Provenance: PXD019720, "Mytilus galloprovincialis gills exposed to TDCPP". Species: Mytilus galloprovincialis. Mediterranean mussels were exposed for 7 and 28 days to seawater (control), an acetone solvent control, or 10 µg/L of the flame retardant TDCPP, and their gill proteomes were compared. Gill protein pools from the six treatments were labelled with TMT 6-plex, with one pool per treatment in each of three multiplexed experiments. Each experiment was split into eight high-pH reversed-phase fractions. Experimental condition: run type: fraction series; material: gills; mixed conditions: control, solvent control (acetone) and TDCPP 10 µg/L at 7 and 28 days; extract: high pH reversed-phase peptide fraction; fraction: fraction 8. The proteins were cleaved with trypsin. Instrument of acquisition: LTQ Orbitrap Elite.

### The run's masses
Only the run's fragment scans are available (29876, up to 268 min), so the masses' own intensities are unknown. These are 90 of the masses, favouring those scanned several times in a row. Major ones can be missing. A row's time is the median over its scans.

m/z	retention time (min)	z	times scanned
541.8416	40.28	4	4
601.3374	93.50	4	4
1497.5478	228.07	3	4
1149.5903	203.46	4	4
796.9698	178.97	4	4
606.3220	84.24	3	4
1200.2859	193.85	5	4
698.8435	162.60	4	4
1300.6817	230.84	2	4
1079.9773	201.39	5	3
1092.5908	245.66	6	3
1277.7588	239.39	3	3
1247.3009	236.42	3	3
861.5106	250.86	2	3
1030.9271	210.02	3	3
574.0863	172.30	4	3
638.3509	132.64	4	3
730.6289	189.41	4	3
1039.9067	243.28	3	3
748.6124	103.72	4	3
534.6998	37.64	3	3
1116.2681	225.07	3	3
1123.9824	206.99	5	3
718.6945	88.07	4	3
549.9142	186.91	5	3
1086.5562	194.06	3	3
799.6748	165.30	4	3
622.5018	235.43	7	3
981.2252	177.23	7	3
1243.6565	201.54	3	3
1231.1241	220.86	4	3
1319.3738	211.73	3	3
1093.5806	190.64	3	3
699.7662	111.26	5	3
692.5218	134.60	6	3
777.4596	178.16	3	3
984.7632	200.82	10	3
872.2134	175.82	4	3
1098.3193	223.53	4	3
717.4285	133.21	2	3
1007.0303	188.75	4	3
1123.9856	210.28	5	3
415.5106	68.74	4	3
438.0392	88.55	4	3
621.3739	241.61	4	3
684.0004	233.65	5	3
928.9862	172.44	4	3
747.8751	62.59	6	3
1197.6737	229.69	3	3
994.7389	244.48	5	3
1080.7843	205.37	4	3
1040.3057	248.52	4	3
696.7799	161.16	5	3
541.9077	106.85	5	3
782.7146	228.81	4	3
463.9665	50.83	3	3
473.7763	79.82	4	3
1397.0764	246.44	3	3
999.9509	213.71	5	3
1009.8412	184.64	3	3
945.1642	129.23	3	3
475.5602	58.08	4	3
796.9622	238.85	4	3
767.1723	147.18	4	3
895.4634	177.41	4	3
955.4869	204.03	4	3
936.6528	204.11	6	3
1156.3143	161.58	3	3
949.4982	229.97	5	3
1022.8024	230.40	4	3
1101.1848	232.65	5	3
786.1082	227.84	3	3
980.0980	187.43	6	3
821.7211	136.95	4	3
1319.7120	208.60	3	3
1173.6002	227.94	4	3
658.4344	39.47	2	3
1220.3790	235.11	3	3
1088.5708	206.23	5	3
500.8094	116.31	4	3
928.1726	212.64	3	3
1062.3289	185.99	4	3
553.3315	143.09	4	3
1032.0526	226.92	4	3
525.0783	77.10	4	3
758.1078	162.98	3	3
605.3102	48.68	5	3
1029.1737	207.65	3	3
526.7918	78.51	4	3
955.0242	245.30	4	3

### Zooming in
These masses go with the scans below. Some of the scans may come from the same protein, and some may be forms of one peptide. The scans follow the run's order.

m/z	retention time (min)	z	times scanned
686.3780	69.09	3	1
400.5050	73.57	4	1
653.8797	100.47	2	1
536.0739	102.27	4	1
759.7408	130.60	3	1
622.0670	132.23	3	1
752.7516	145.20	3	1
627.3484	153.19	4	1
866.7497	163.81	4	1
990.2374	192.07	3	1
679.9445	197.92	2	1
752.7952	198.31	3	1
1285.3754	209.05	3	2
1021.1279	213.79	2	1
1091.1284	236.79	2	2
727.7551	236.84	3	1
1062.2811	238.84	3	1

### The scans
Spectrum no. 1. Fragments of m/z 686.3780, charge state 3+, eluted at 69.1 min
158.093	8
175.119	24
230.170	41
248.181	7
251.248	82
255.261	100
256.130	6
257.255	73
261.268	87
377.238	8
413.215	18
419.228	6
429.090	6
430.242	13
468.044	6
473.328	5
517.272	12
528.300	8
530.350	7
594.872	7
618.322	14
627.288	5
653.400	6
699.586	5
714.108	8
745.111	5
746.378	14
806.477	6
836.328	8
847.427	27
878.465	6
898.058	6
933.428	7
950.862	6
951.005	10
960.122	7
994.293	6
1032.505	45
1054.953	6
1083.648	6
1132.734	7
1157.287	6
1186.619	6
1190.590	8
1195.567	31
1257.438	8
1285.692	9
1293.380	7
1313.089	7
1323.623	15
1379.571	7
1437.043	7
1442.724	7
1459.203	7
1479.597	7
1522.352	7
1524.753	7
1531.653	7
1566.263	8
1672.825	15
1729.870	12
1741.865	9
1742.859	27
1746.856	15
Matches:
* (+229.16)-FK(+229.16)QYGQTQTSPASR, 99%
Peaks accounted for: y1-NH3 = 158.093 | y1 = 175.119 | intact tag = 230.170 | int(SPA) = 256.130 | b1 = 377.238 | y4-NH3 = 413.215 | y4 = 430.242 | y5 = 517.272 | y6 = 618.322 | y7 = 746.378 | y8 = 847.427 | y10 = 1032.505 | y11 = 1195.567 | y12 = 1323.623

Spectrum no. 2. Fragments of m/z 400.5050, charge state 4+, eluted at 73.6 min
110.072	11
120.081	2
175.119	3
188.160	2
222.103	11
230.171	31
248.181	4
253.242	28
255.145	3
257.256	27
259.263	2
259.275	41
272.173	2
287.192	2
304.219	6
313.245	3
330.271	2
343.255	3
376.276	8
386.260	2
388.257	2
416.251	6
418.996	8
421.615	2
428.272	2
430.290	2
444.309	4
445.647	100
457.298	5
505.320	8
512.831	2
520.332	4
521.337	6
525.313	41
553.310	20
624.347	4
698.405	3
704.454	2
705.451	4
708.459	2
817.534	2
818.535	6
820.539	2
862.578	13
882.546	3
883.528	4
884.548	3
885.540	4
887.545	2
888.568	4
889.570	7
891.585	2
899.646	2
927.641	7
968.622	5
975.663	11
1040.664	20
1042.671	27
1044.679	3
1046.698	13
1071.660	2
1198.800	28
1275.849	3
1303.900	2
Matches:
* (+229.16)-WHALK(+229.16)EK(+229.16), 99%
Peaks accounted for: Imm-H = 110.072 | intact tag = 230.171 | y1 = 376.276 | a1 = 388.257 | b1 = 416.251 | y2 = 505.320 | a2 = 525.313 | b2 = 553.310 | b3 = 624.347 | y3 = 862.578 | y4 = 975.663 | y5 = 1046.698

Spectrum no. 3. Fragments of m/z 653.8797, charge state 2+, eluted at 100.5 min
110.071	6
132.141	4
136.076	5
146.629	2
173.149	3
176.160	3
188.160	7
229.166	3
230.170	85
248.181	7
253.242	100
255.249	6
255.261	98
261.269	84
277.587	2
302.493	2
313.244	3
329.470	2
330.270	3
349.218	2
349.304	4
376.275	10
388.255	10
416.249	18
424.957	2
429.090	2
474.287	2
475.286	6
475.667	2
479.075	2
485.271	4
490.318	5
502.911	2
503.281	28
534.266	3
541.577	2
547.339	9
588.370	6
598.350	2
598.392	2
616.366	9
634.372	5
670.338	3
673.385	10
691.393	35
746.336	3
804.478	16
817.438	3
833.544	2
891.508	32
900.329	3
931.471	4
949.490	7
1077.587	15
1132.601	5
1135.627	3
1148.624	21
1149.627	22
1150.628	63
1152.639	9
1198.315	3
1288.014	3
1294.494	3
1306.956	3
Matches:
* (+229.16)-WSIGSGNK(+229.16), 99%
Peaks accounted for: intact tag = 230.170 | y1 = 376.275 | a1 = 388.255 | b1 = 416.249 | a2 = 475.286 | b2-H2O = 485.271 | y2 = 490.318 | b2 = 503.281 | y3 = 547.339 | a3 = 588.370 | b3-H2O = 598.350 | b3 = 616.366 | y4 = 634.372 | b4 = 673.385 | y5 = 691.393 | y6 = 804.478 | b6 = 817.438 | y7 = 891.508

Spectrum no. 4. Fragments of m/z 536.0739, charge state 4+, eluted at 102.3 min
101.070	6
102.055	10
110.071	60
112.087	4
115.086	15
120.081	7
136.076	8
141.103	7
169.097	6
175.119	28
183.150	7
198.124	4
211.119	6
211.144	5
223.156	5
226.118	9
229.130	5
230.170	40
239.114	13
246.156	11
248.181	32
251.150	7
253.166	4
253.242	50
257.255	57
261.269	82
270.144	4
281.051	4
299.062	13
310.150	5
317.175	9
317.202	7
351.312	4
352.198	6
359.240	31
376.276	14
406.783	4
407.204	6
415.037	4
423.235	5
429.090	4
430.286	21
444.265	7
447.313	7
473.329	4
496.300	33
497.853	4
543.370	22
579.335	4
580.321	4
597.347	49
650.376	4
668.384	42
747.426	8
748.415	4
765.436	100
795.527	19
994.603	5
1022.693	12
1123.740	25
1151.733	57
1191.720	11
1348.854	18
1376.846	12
Matches:
* (+229.16)-SIIIRPLEPQPATHLAR, 99%
Peaks accounted for: Imm-Q = 101.070 | Imm-E = 102.055 | Imm-H = 110.071 | Imm-R-NH3 = 112.087 | int(PA-CO) = 141.103 | int(PA) = 169.097 | y1 = 175.119 | int(PL-CO) = 183.150 | int(PQ-CO) = 198.124 | int(TH-CO) = 211.119 | int(PL) = 211.144 | int(HL-CO) = 223.156 | int(PQ) = 226.118 | y2-NH3 = 229.130 | intact tag = 230.170 | int(TH) = 239.114 | y2 = 246.156 | int(HL) = 251.150 | int(PAT) = 270.144 | int(ATH) = 310.150 | b1 = 317.202 | int(THL) = 352.198 | y3 = 359.240 | b5²⁺ = 406.783 | int(PATH) = 407.204 | int(ATHL) = 423.235 | b2 = 430.286 | y4 = 496.300 | b3 = 543.370 | y5-H2O = 579.335 | y5-NH3 = 580.321 | y5 = 597.347 | y6-H2O = 650.376 | y6 = 668.384 | y7-H2O = 747.426 | y7-NH3 = 748.415 | y7 = 765.436 | b5-NH3 = 795.527 | b7 = 1022.693 | a8 = 1123.740 | b8 = 1151.733 | a10 = 1348.854 | b10 = 1376.846

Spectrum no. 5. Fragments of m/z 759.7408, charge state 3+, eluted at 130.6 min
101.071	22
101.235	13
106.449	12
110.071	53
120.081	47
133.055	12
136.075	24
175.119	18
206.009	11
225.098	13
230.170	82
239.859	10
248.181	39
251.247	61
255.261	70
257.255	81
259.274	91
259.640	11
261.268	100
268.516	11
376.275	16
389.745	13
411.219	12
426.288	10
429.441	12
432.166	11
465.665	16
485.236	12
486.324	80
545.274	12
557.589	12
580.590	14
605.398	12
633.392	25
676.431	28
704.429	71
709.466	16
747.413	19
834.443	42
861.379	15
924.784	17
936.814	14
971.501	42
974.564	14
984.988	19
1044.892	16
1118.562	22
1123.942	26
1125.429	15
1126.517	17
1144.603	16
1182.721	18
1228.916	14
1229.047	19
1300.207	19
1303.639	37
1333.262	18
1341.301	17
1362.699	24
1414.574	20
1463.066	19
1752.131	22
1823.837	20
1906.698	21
Matches:
* K(+229.16)QFAQAANAFHSWLTATR, 95%
Peaks accounted for: Imm-Q = 101.071 | Imm-H = 110.071 | Imm-F = 120.081 | y1 = 175.119 | intact tag = 230.170 | b2 = 486.324 | a3 = 605.398 | b3 = 633.392 | a4 = 676.431 | b4 = 704.429 | y6 = 747.413 | y7 = 834.443 | y8 = 971.501 | b7 = 974.564 | y9 = 1118.562 | y11 = 1303.639

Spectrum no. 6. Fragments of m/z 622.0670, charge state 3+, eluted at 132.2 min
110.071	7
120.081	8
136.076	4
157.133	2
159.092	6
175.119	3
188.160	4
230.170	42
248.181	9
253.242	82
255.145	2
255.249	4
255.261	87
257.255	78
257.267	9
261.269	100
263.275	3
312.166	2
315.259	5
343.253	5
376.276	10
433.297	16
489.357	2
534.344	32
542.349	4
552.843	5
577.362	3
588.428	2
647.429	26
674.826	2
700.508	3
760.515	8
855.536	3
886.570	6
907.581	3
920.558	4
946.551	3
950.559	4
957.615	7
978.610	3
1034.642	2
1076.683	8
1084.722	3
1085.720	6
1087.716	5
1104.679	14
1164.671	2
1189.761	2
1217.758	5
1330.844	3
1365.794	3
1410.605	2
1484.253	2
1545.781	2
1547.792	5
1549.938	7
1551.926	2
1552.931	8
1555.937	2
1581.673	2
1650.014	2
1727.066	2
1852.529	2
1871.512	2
Matches:
* (+229.16)-IK(+229.16)GEAFILTGK(+229.16), 75%
* anything else, 25%
Peaks accounted for: Imm-F = 120.081 | intact tag = 230.170 | a1 = 315.259 | b1 = 343.253 | y1 = 376.276 | y2 = 433.297 | y3 = 534.344 | b6²⁺ = 552.843 | y4 = 647.429 | b2 = 700.508 | y5 = 760.515 | b4 = 886.570 | y6 = 907.581 | b5 = 957.615 | y7 = 978.610 | a6 = 1076.683 | b6 = 1104.679 | y9 = 1164.671 | a7 = 1189.761 | b7 = 1217.758 | b8 = 1330.844

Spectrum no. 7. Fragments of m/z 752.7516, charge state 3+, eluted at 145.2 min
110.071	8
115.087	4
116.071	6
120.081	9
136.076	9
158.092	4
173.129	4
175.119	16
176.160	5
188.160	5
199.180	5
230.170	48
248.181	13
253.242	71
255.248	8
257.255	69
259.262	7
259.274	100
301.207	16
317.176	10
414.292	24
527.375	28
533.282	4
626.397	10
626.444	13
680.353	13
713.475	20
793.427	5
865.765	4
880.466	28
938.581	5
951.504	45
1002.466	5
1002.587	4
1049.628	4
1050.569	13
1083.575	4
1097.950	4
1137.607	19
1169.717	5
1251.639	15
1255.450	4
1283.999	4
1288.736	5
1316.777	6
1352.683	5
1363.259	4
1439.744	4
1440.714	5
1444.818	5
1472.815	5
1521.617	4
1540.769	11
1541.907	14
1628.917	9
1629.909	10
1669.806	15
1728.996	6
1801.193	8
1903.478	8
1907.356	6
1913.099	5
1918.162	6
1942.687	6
Matches:
* (+229.16)-K(+229.16)ETSTNSVASIFAWTR, 99%
Peaks accounted for: Imm-F = 120.081 | y1-NH3 = 158.092 | y1 = 175.119 | intact tag = 230.170 | y4 = 533.282 | y5 = 680.353 | y6 = 793.427 | y7 = 880.466 | y8 = 951.504 | y9 = 1050.569 | y10 = 1137.607 | y11 = 1251.639 | b8-NH3 = 1288.736 | y12 = 1352.683 | y13 = 1439.744 | y14 = 1540.769 | y15 = 1669.806
Probable co-eluting peptide: (+229.16)-AIIVSPQFEGK(+229.16)PLLQR (3+), giving b2 = 414.292 | b3 = 527.375 | y5 = 626.397 | b4 = 626.444 | b5 = 713.475 | b7 = 938.581 | y8 = 1169.717 | y11 = 1541.907

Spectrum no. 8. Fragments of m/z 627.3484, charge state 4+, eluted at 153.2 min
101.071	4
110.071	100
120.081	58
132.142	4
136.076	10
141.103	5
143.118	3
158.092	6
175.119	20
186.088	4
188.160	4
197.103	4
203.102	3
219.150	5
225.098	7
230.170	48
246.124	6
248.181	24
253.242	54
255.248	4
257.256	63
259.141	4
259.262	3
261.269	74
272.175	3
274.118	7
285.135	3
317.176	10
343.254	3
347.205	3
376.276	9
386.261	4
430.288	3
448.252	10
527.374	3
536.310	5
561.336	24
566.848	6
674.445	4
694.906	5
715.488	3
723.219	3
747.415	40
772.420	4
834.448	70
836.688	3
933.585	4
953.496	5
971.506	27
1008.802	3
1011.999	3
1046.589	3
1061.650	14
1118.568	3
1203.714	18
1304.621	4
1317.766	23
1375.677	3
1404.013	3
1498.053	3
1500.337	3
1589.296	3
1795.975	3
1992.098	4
Compared with scan 5, this peptide measures about 229.16 Da heavier. Recurring here: scan 5's y1, y6, y7, y8 and y9. Shifted by that mass: that scan's b2 to 715.488, b4 to 933.585.
Matches:
* (+229.16)-K(+229.16)QFAQAANAFHSWLTATR, 99%
Peaks accounted for: Imm-Q = 101.071 | Imm-H = 110.071 | Imm-F = 120.081 | y1-NH3 = 158.092 | y1 = 175.119 | int(AN) = 186.088 | int(HS-CO) = 197.103 | int(HS) = 225.098 | intact tag = 230.170 | int(SW-CO) = 246.124 | y2-NH3 = 259.141 | int(SW) = 274.118 | int(FH) = 285.135 | y3 = 347.205 | y4 = 448.252 | y5 = 561.336 | b6²⁺ = 566.848 | b9²⁺ = 694.906 | b2 = 715.488 | y6 = 747.415 | y7 = 834.448 | b4 = 933.585 | y8-H2O = 953.496 | y8 = 971.506 | b5 = 1061.650 | y9 = 1118.568 | b8 = 1317.766

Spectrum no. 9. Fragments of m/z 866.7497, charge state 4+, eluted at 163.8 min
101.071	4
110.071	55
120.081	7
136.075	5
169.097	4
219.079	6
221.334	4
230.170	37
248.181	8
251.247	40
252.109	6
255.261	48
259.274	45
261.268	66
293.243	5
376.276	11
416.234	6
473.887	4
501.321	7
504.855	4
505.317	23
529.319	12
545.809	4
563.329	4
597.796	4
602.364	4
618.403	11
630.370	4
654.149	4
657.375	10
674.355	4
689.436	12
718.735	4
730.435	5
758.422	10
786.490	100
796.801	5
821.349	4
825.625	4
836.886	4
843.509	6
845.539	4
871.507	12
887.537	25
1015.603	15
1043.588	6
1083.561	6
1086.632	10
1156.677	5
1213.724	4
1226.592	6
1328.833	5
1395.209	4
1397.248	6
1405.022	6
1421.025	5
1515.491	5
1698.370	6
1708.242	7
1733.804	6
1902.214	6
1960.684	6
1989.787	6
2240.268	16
Matches:
* (+229.16)-EGIQTITALK(+229.16)DQLVASNHAQTPAIEK(+229.16), 99%
Peaks accounted for: Imm-Q = 101.071 | Imm-H = 110.071 | int(PA) = 169.097 | intact tag = 230.170 | int(NH) = 252.109 | y1 = 376.276 | b2 = 416.234 | a3 = 501.321 | y2 = 505.317 | b3 = 529.319 | y3 = 618.403 | b4 = 657.375 | y4 = 689.436 | b5 = 758.422 | y5 = 786.490 | a6 = 843.509 | b6 = 871.507 | y6 = 887.537 | y7 = 1015.603 | b8 = 1043.588 | y8 = 1086.632 | b9 = 1156.677

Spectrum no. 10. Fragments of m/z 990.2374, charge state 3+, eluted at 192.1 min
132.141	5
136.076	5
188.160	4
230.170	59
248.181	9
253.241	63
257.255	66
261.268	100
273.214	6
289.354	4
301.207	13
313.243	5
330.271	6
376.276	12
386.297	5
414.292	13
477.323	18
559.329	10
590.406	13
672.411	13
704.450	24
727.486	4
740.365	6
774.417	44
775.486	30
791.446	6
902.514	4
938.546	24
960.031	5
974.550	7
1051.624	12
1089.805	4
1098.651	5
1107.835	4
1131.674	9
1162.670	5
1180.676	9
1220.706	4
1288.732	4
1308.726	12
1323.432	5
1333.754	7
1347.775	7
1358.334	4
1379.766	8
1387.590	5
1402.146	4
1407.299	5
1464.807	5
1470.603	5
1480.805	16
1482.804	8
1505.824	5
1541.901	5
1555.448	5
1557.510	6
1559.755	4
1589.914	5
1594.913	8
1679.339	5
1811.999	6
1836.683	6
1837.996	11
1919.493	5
Matches:
* (+229.16)-ALTSGDK(+229.16)PFITAQELYANLTK(+229.16), 99%
Peaks accounted for: Imm-Y = 136.076 | intact tag = 230.170 | a1 = 273.214 | b1 = 301.207 | y1 = 376.276 | a2 = 386.297 | b2 = 414.292 | y2 = 477.323 | y3 = 590.406 | y4 = 704.450 | b6 = 774.417 | y5 = 775.486 | y6 = 938.546 | y7 = 1051.624 | b7 = 1131.674 | y8-H2O = 1162.670 | y8 = 1180.676 | y9 = 1308.726 | y10 = 1379.766 | y11 = 1480.805 | b11 = 1589.914 | y14 = 1837.996

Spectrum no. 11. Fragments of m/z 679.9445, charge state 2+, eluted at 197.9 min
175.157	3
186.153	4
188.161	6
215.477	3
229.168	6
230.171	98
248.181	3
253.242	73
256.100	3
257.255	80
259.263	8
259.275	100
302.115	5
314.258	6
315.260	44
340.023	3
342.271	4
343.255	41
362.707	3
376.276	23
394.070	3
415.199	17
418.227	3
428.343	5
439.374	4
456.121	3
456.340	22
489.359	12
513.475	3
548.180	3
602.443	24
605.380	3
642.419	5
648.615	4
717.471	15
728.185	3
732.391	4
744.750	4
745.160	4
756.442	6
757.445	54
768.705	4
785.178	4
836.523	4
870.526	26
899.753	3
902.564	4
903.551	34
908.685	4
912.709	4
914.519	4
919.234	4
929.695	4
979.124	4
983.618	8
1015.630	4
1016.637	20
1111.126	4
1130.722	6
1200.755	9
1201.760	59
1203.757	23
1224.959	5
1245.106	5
Matches:
* (+229.16)-IIWDLIK(+229.16), 98%
Peaks accounted for: intact tag = 230.171 | a1 = 315.260 | b1 = 343.255 | y1 = 376.276 | int(IWD) = 415.199 | a2 = 428.343 | b2 = 456.340 | y2 = 489.359 | y3 = 602.443 | b3 = 642.419 | y4 = 717.471 | b4 = 757.445 | b5 = 870.526 | y5 = 903.551 | b6 = 983.618 | y6 = 1016.637

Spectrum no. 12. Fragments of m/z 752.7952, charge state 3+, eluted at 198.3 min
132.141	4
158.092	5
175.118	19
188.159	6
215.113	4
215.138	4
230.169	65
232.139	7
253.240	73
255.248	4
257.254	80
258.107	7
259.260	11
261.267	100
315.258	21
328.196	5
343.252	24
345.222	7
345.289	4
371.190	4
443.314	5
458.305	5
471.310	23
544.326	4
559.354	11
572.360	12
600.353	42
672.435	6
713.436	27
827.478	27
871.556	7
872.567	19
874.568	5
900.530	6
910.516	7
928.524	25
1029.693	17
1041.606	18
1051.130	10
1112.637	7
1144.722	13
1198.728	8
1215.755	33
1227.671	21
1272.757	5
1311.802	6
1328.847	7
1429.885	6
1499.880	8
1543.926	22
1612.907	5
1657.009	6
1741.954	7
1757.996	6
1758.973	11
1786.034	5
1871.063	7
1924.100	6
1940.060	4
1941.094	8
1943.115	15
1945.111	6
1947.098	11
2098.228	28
Matches:
* (+229.16)-LQELNTIADK(+229.16)LTILGR, 99%
Peaks accounted for: y1-NH3 = 158.092 | y1 = 175.118 | y2-NH3 = 215.113 | int(TI) = 215.138 | intact tag = 230.169 | y2 = 232.139 | int(QE) = 258.107 | a1 = 315.258 | y3-NH3 = 328.196 | b1 = 343.252 | y3 = 345.222 | int(QEL) = 371.190 | a2 = 443.314 | y4 = 458.305 | b2 = 471.310 | int(ADK(+229.16)) = 544.326 | y5 = 559.354 | a3 = 572.360 | b3 = 600.353 | y6 = 672.435 | b4 = 713.436 | b5 = 827.478 | a6 = 900.530 | b6-H2O = 910.516 | b6 = 928.524 | y7 = 1029.693 | b7 = 1041.606 | b8 = 1112.637 | y8 = 1144.722 | y9-NH3 = 1198.728 | y9 = 1215.755 | b9 = 1227.671 | y10-NH3 = 1311.802 | y10 = 1328.847 | y11 = 1429.885 | y12 = 1543.926 | y13 = 1657.009

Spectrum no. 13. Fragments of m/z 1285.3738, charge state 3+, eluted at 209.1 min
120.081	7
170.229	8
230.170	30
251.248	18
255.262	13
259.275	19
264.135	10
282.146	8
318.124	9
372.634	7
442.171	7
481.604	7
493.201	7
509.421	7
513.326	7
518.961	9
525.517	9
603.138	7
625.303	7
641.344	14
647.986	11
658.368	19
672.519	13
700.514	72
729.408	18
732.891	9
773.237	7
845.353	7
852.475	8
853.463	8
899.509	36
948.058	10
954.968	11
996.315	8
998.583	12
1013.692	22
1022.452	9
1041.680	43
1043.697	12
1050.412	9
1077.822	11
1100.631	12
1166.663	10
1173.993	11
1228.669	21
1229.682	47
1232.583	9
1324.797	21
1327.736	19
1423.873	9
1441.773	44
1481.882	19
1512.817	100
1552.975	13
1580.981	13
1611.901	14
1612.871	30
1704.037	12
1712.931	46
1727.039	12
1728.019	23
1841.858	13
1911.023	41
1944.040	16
Matches:
* (+229.16)-LK(+229.16)PPFPADVGVFGC(+57.02)PTTVANVETVAVAPIIC(+57.02)R, 99%
Peaks accounted for: Imm-F = 120.081 | intact tag = 230.170 | y2-NH3 = 318.124 | y5-NH3 = 641.344 | y5 = 658.368 | a2 = 672.519 | b2 = 700.514 | y6 = 729.408 | y8 = 899.509 | y9 = 998.583 | a5 = 1013.692 | b5 = 1041.680 | y11 = 1228.669 | b8 = 1324.797 | y12 = 1327.736 | b9 = 1423.873 | y13 = 1441.773 | y14 = 1512.817 | y15 = 1611.901 | y16 = 1712.931 | b12 = 1727.039 | y18 = 1911.023

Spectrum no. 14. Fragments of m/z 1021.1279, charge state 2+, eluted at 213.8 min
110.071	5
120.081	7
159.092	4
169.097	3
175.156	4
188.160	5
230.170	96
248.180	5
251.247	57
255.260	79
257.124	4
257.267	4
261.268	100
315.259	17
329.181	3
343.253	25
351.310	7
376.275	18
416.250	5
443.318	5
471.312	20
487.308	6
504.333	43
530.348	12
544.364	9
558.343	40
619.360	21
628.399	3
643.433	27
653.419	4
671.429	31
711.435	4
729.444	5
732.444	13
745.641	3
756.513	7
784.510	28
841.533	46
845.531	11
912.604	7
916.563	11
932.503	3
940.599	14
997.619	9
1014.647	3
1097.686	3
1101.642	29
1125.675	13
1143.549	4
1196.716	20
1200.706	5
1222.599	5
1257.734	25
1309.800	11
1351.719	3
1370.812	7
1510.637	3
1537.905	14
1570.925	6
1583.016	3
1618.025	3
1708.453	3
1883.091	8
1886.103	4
Matches:
* (+229.16)-LQSLLGVGQALIDQK(+229.16), 99%
Peaks accounted for: intact tag = 230.170 | int(GQA) = 257.124 | a1 = 315.259 | int(QSL) = 329.181 | b1 = 343.253 | y1 = 376.275 | a2 = 443.318 | b2 = 471.312 | y2-NH3 = 487.308 | y2 = 504.333 | a3 = 530.348 | b3 = 558.343 | y3 = 619.360 | a4 = 643.433 | b4-H2O = 653.419 | b4 = 671.429 | y4 = 732.444 | a5 = 756.513 | b5 = 784.510 | b6 = 841.533 | y5 = 845.531 | a7 = 912.604 | y6 = 916.563 | b7 = 940.599 | b8 = 997.619 | a9 = 1097.686 | y8 = 1101.642 | b9 = 1125.675 | b10 = 1196.716 | y9 = 1200.706 | y10 = 1257.734 | b11 = 1309.800 | y11 = 1370.812 | b13 = 1537.905 | y13 = 1570.925

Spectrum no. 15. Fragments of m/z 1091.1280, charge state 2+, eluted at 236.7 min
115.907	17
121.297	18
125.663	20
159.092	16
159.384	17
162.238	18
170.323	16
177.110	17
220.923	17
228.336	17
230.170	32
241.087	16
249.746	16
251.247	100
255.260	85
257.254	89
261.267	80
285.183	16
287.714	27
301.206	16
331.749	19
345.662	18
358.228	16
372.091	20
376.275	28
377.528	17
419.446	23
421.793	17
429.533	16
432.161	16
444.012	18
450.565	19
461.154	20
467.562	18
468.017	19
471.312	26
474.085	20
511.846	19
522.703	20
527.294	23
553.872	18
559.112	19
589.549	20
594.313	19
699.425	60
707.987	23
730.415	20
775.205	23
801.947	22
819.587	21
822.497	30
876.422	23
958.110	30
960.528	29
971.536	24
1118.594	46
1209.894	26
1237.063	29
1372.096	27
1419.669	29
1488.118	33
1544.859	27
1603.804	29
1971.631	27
Matches:
* (+229.16)-AGLIDNSAFLQFIWK(+229.16), 99%
Peaks accounted for: Imm-W = 159.092 | intact tag = 230.170 | b1 = 301.206 | b2 = 358.228 | y1 = 376.275 | b3 = 471.312 | b5 = 699.425 | y4 = 822.497 | b8 = 971.536 | b9 = 1118.594

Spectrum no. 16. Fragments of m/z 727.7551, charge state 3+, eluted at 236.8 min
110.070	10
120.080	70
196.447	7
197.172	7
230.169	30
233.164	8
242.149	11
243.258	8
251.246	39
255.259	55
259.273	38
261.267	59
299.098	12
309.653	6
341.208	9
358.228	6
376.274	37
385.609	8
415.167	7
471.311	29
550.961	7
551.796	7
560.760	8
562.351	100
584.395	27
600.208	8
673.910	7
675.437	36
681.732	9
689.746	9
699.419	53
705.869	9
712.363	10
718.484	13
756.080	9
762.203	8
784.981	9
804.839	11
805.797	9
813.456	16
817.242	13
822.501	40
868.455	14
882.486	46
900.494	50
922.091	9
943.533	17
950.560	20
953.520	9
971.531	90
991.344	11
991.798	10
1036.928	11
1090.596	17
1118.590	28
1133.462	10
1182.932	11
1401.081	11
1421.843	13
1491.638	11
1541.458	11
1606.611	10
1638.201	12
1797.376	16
The same neutral mass as scan 15, at another charge and at about the same time. The peaks in common include scan 15's b2, b3, b5, b8, b9, y1 and y4.
Matches:
* (+229.16)-AGLIDNSAFLQFIWK(+229.16), 99%
Peaks accounted for: Imm-F = 120.080 | intact tag = 230.169 | int(LQ) = 242.149 | b2 = 358.228 | y1 = 376.274 | b3 = 471.311 | y2 = 562.351 | b4 = 584.395 | y3 = 675.437 | b5 = 699.419 | b6 = 813.456 | y4 = 822.501 | b7-H2O = 882.486 | b7 = 900.494 | a8 = 943.533 | y5 = 950.560 | b8-H2O = 953.520 | b8 = 971.531 | a9 = 1090.596 | b9 = 1118.590

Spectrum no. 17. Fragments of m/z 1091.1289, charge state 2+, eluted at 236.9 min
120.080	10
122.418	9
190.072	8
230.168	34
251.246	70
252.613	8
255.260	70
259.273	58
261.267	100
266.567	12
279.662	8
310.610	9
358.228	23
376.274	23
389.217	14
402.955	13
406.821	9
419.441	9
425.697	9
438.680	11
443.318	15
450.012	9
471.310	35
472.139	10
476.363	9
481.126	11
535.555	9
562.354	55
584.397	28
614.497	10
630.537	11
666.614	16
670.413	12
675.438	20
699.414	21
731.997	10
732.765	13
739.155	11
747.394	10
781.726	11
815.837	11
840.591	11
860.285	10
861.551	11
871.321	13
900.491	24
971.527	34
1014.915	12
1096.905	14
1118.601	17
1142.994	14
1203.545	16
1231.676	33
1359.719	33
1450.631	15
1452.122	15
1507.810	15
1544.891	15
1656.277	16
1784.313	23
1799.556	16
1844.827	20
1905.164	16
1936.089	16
Same neutral mass as scan 16, at another charge and at about the same time. Recurring here: that scan's b4, b5, b7, b8, b9, y1, y2 and y3.
Matches:
* (+229.16)-AGLIDNSAFLQFIWK(+229.16), 99%
Peaks accounted for: Imm-F = 120.080 | intact tag = 230.168 | b2 = 358.228 | y1 = 376.274 | int(FLQ) = 389.217 | a3 = 443.318 | b3 = 471.310 | y2 = 562.354 | b4 = 584.397 | y3 = 675.438 | b5 = 699.414 | b7 = 900.491 | b8 = 971.527 | b9 = 1118.601 | b10 = 1231.676

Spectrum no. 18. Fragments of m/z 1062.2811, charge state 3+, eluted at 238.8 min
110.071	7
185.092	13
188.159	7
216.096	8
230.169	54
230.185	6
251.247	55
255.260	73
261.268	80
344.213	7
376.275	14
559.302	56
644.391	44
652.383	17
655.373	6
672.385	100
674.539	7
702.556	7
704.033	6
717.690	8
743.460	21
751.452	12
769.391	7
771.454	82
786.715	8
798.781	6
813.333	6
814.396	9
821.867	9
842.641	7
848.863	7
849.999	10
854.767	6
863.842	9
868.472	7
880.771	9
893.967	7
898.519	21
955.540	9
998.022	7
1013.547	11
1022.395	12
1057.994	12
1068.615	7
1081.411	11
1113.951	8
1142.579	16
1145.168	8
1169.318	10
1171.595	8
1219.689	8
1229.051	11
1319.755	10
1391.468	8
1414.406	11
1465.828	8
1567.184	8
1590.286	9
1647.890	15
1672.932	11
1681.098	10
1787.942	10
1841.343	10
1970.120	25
Matches:
* (+229.16)-NTNLVPSIFPLLFK(+229.16)EDFVFEK(+229.16), 99%
Peaks accounted for: intact tag = 230.169 | b1 = 344.213 | y1 = 376.275 | b3 = 559.302 | a4 = 644.391 | y3 = 652.383 | b4 = 672.385 | a5 = 743.460 | y4 = 751.452 | b5 = 771.454 | y5 = 898.519 | b7 = 955.540 | y6 = 1013.547 | b8 = 1068.615 | y7 = 1142.579 | y12 = 1970.120

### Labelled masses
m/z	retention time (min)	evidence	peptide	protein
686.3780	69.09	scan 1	(+229.16)-FK(+229.16)QYGQTQTSPASR	LIM zinc-binding domain-containing protein (A0A8B6GV25)
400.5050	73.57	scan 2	(+229.16)-WHALK(+229.16)EK(+229.16)	Spectrin alpha (A0A8B6D810)
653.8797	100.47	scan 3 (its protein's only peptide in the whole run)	(+229.16)-WSIGSGNK(+229.16)	Uncharacterized protein (A0A8B6F1R7) (rests on one peptide)
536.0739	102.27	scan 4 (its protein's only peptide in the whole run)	(+229.16)-SIIIRPLEPQPATHLAR	116 kDa U5 small nuclear ribonucleoprotein component (A0A8B6CI49) (rests on one peptide)
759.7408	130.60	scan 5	K(+229.16)QFAQAANAFHSWLTATR	Spectrin alpha (A0A8B6D810)
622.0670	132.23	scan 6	(+229.16)-IK(+229.16)GEAFILTGK(+229.16) (uncertain)	-
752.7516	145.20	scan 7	(+229.16)-K(+229.16)ETSTNSVASIFAWTR	isocitrate dehydrogenase (NADP(+)) (A0A8B6C864)
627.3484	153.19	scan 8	(+229.16)-K(+229.16)QFAQAANAFHSWLTATR	Spectrin alpha (A0A8B6D810)
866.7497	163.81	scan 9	(+229.16)-EGIQTITALK(+229.16)DQLVASNHAQTPAIEK(+229.16)	Spectrin alpha (A0A8B6D810)
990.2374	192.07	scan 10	(+229.16)-ALTSGDK(+229.16)PFITAQELYANLTK(+229.16)	Spectrin alpha (A0A8B6D810)
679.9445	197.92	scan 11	(+229.16)-IIWDLIK(+229.16)	isocitrate dehydrogenase (NADP(+)) (A0A8B6C864)
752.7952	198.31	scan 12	(+229.16)-LQELNTIADK(+229.16)LTILGR	Spectrin alpha (A0A8B6D810)
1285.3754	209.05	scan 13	(+229.16)-LK(+229.16)PPFPADVGVFGC(+57.02)PTTVANVETVAVAPIIC(+57.02)R	NADH dehydrogenase [ubiquinone] flavoprotein 1, mitochondrial (A0A8B6BFI3)
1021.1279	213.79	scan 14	(+229.16)-LQSLLGVGQALIDQK(+229.16)	Spectrin alpha (A0A8B6D810)
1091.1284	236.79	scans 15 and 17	(+229.16)-AGLIDNSAFLQFIWK(+229.16)	Spectrin alpha (A0A8B6D810)
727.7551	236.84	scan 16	(+229.16)-AGLIDNSAFLQFIWK(+229.16)	Spectrin alpha (A0A8B6D810)
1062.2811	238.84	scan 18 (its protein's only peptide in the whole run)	(+229.16)-NTNLVPSIFPLLFK(+229.16)EDFVFEK(+229.16)	Uncharacterized protein (A0A8B6FAX6) (rests on one peptide)

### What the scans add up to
- Scans 2, 5, 8, 9, 10, 12, 14, 15, 16 and 17: 7 peptides of Spectrin alpha (MGAL_10B045158, A0A8B6D810). These scans cover residues 881-887, 1141-1156, 1563-1577, 1927-1941, 1988-2013, 2165-2182 and 2366-2386 of its 2423 residues.
- Scans 7 and 11: 2 peptides of isocitrate dehydrogenase (NADP(+)) (MGAL_10B082744, A0A8B6C864). These scans cover residues 45-51 and 347-362 of its 435 residues.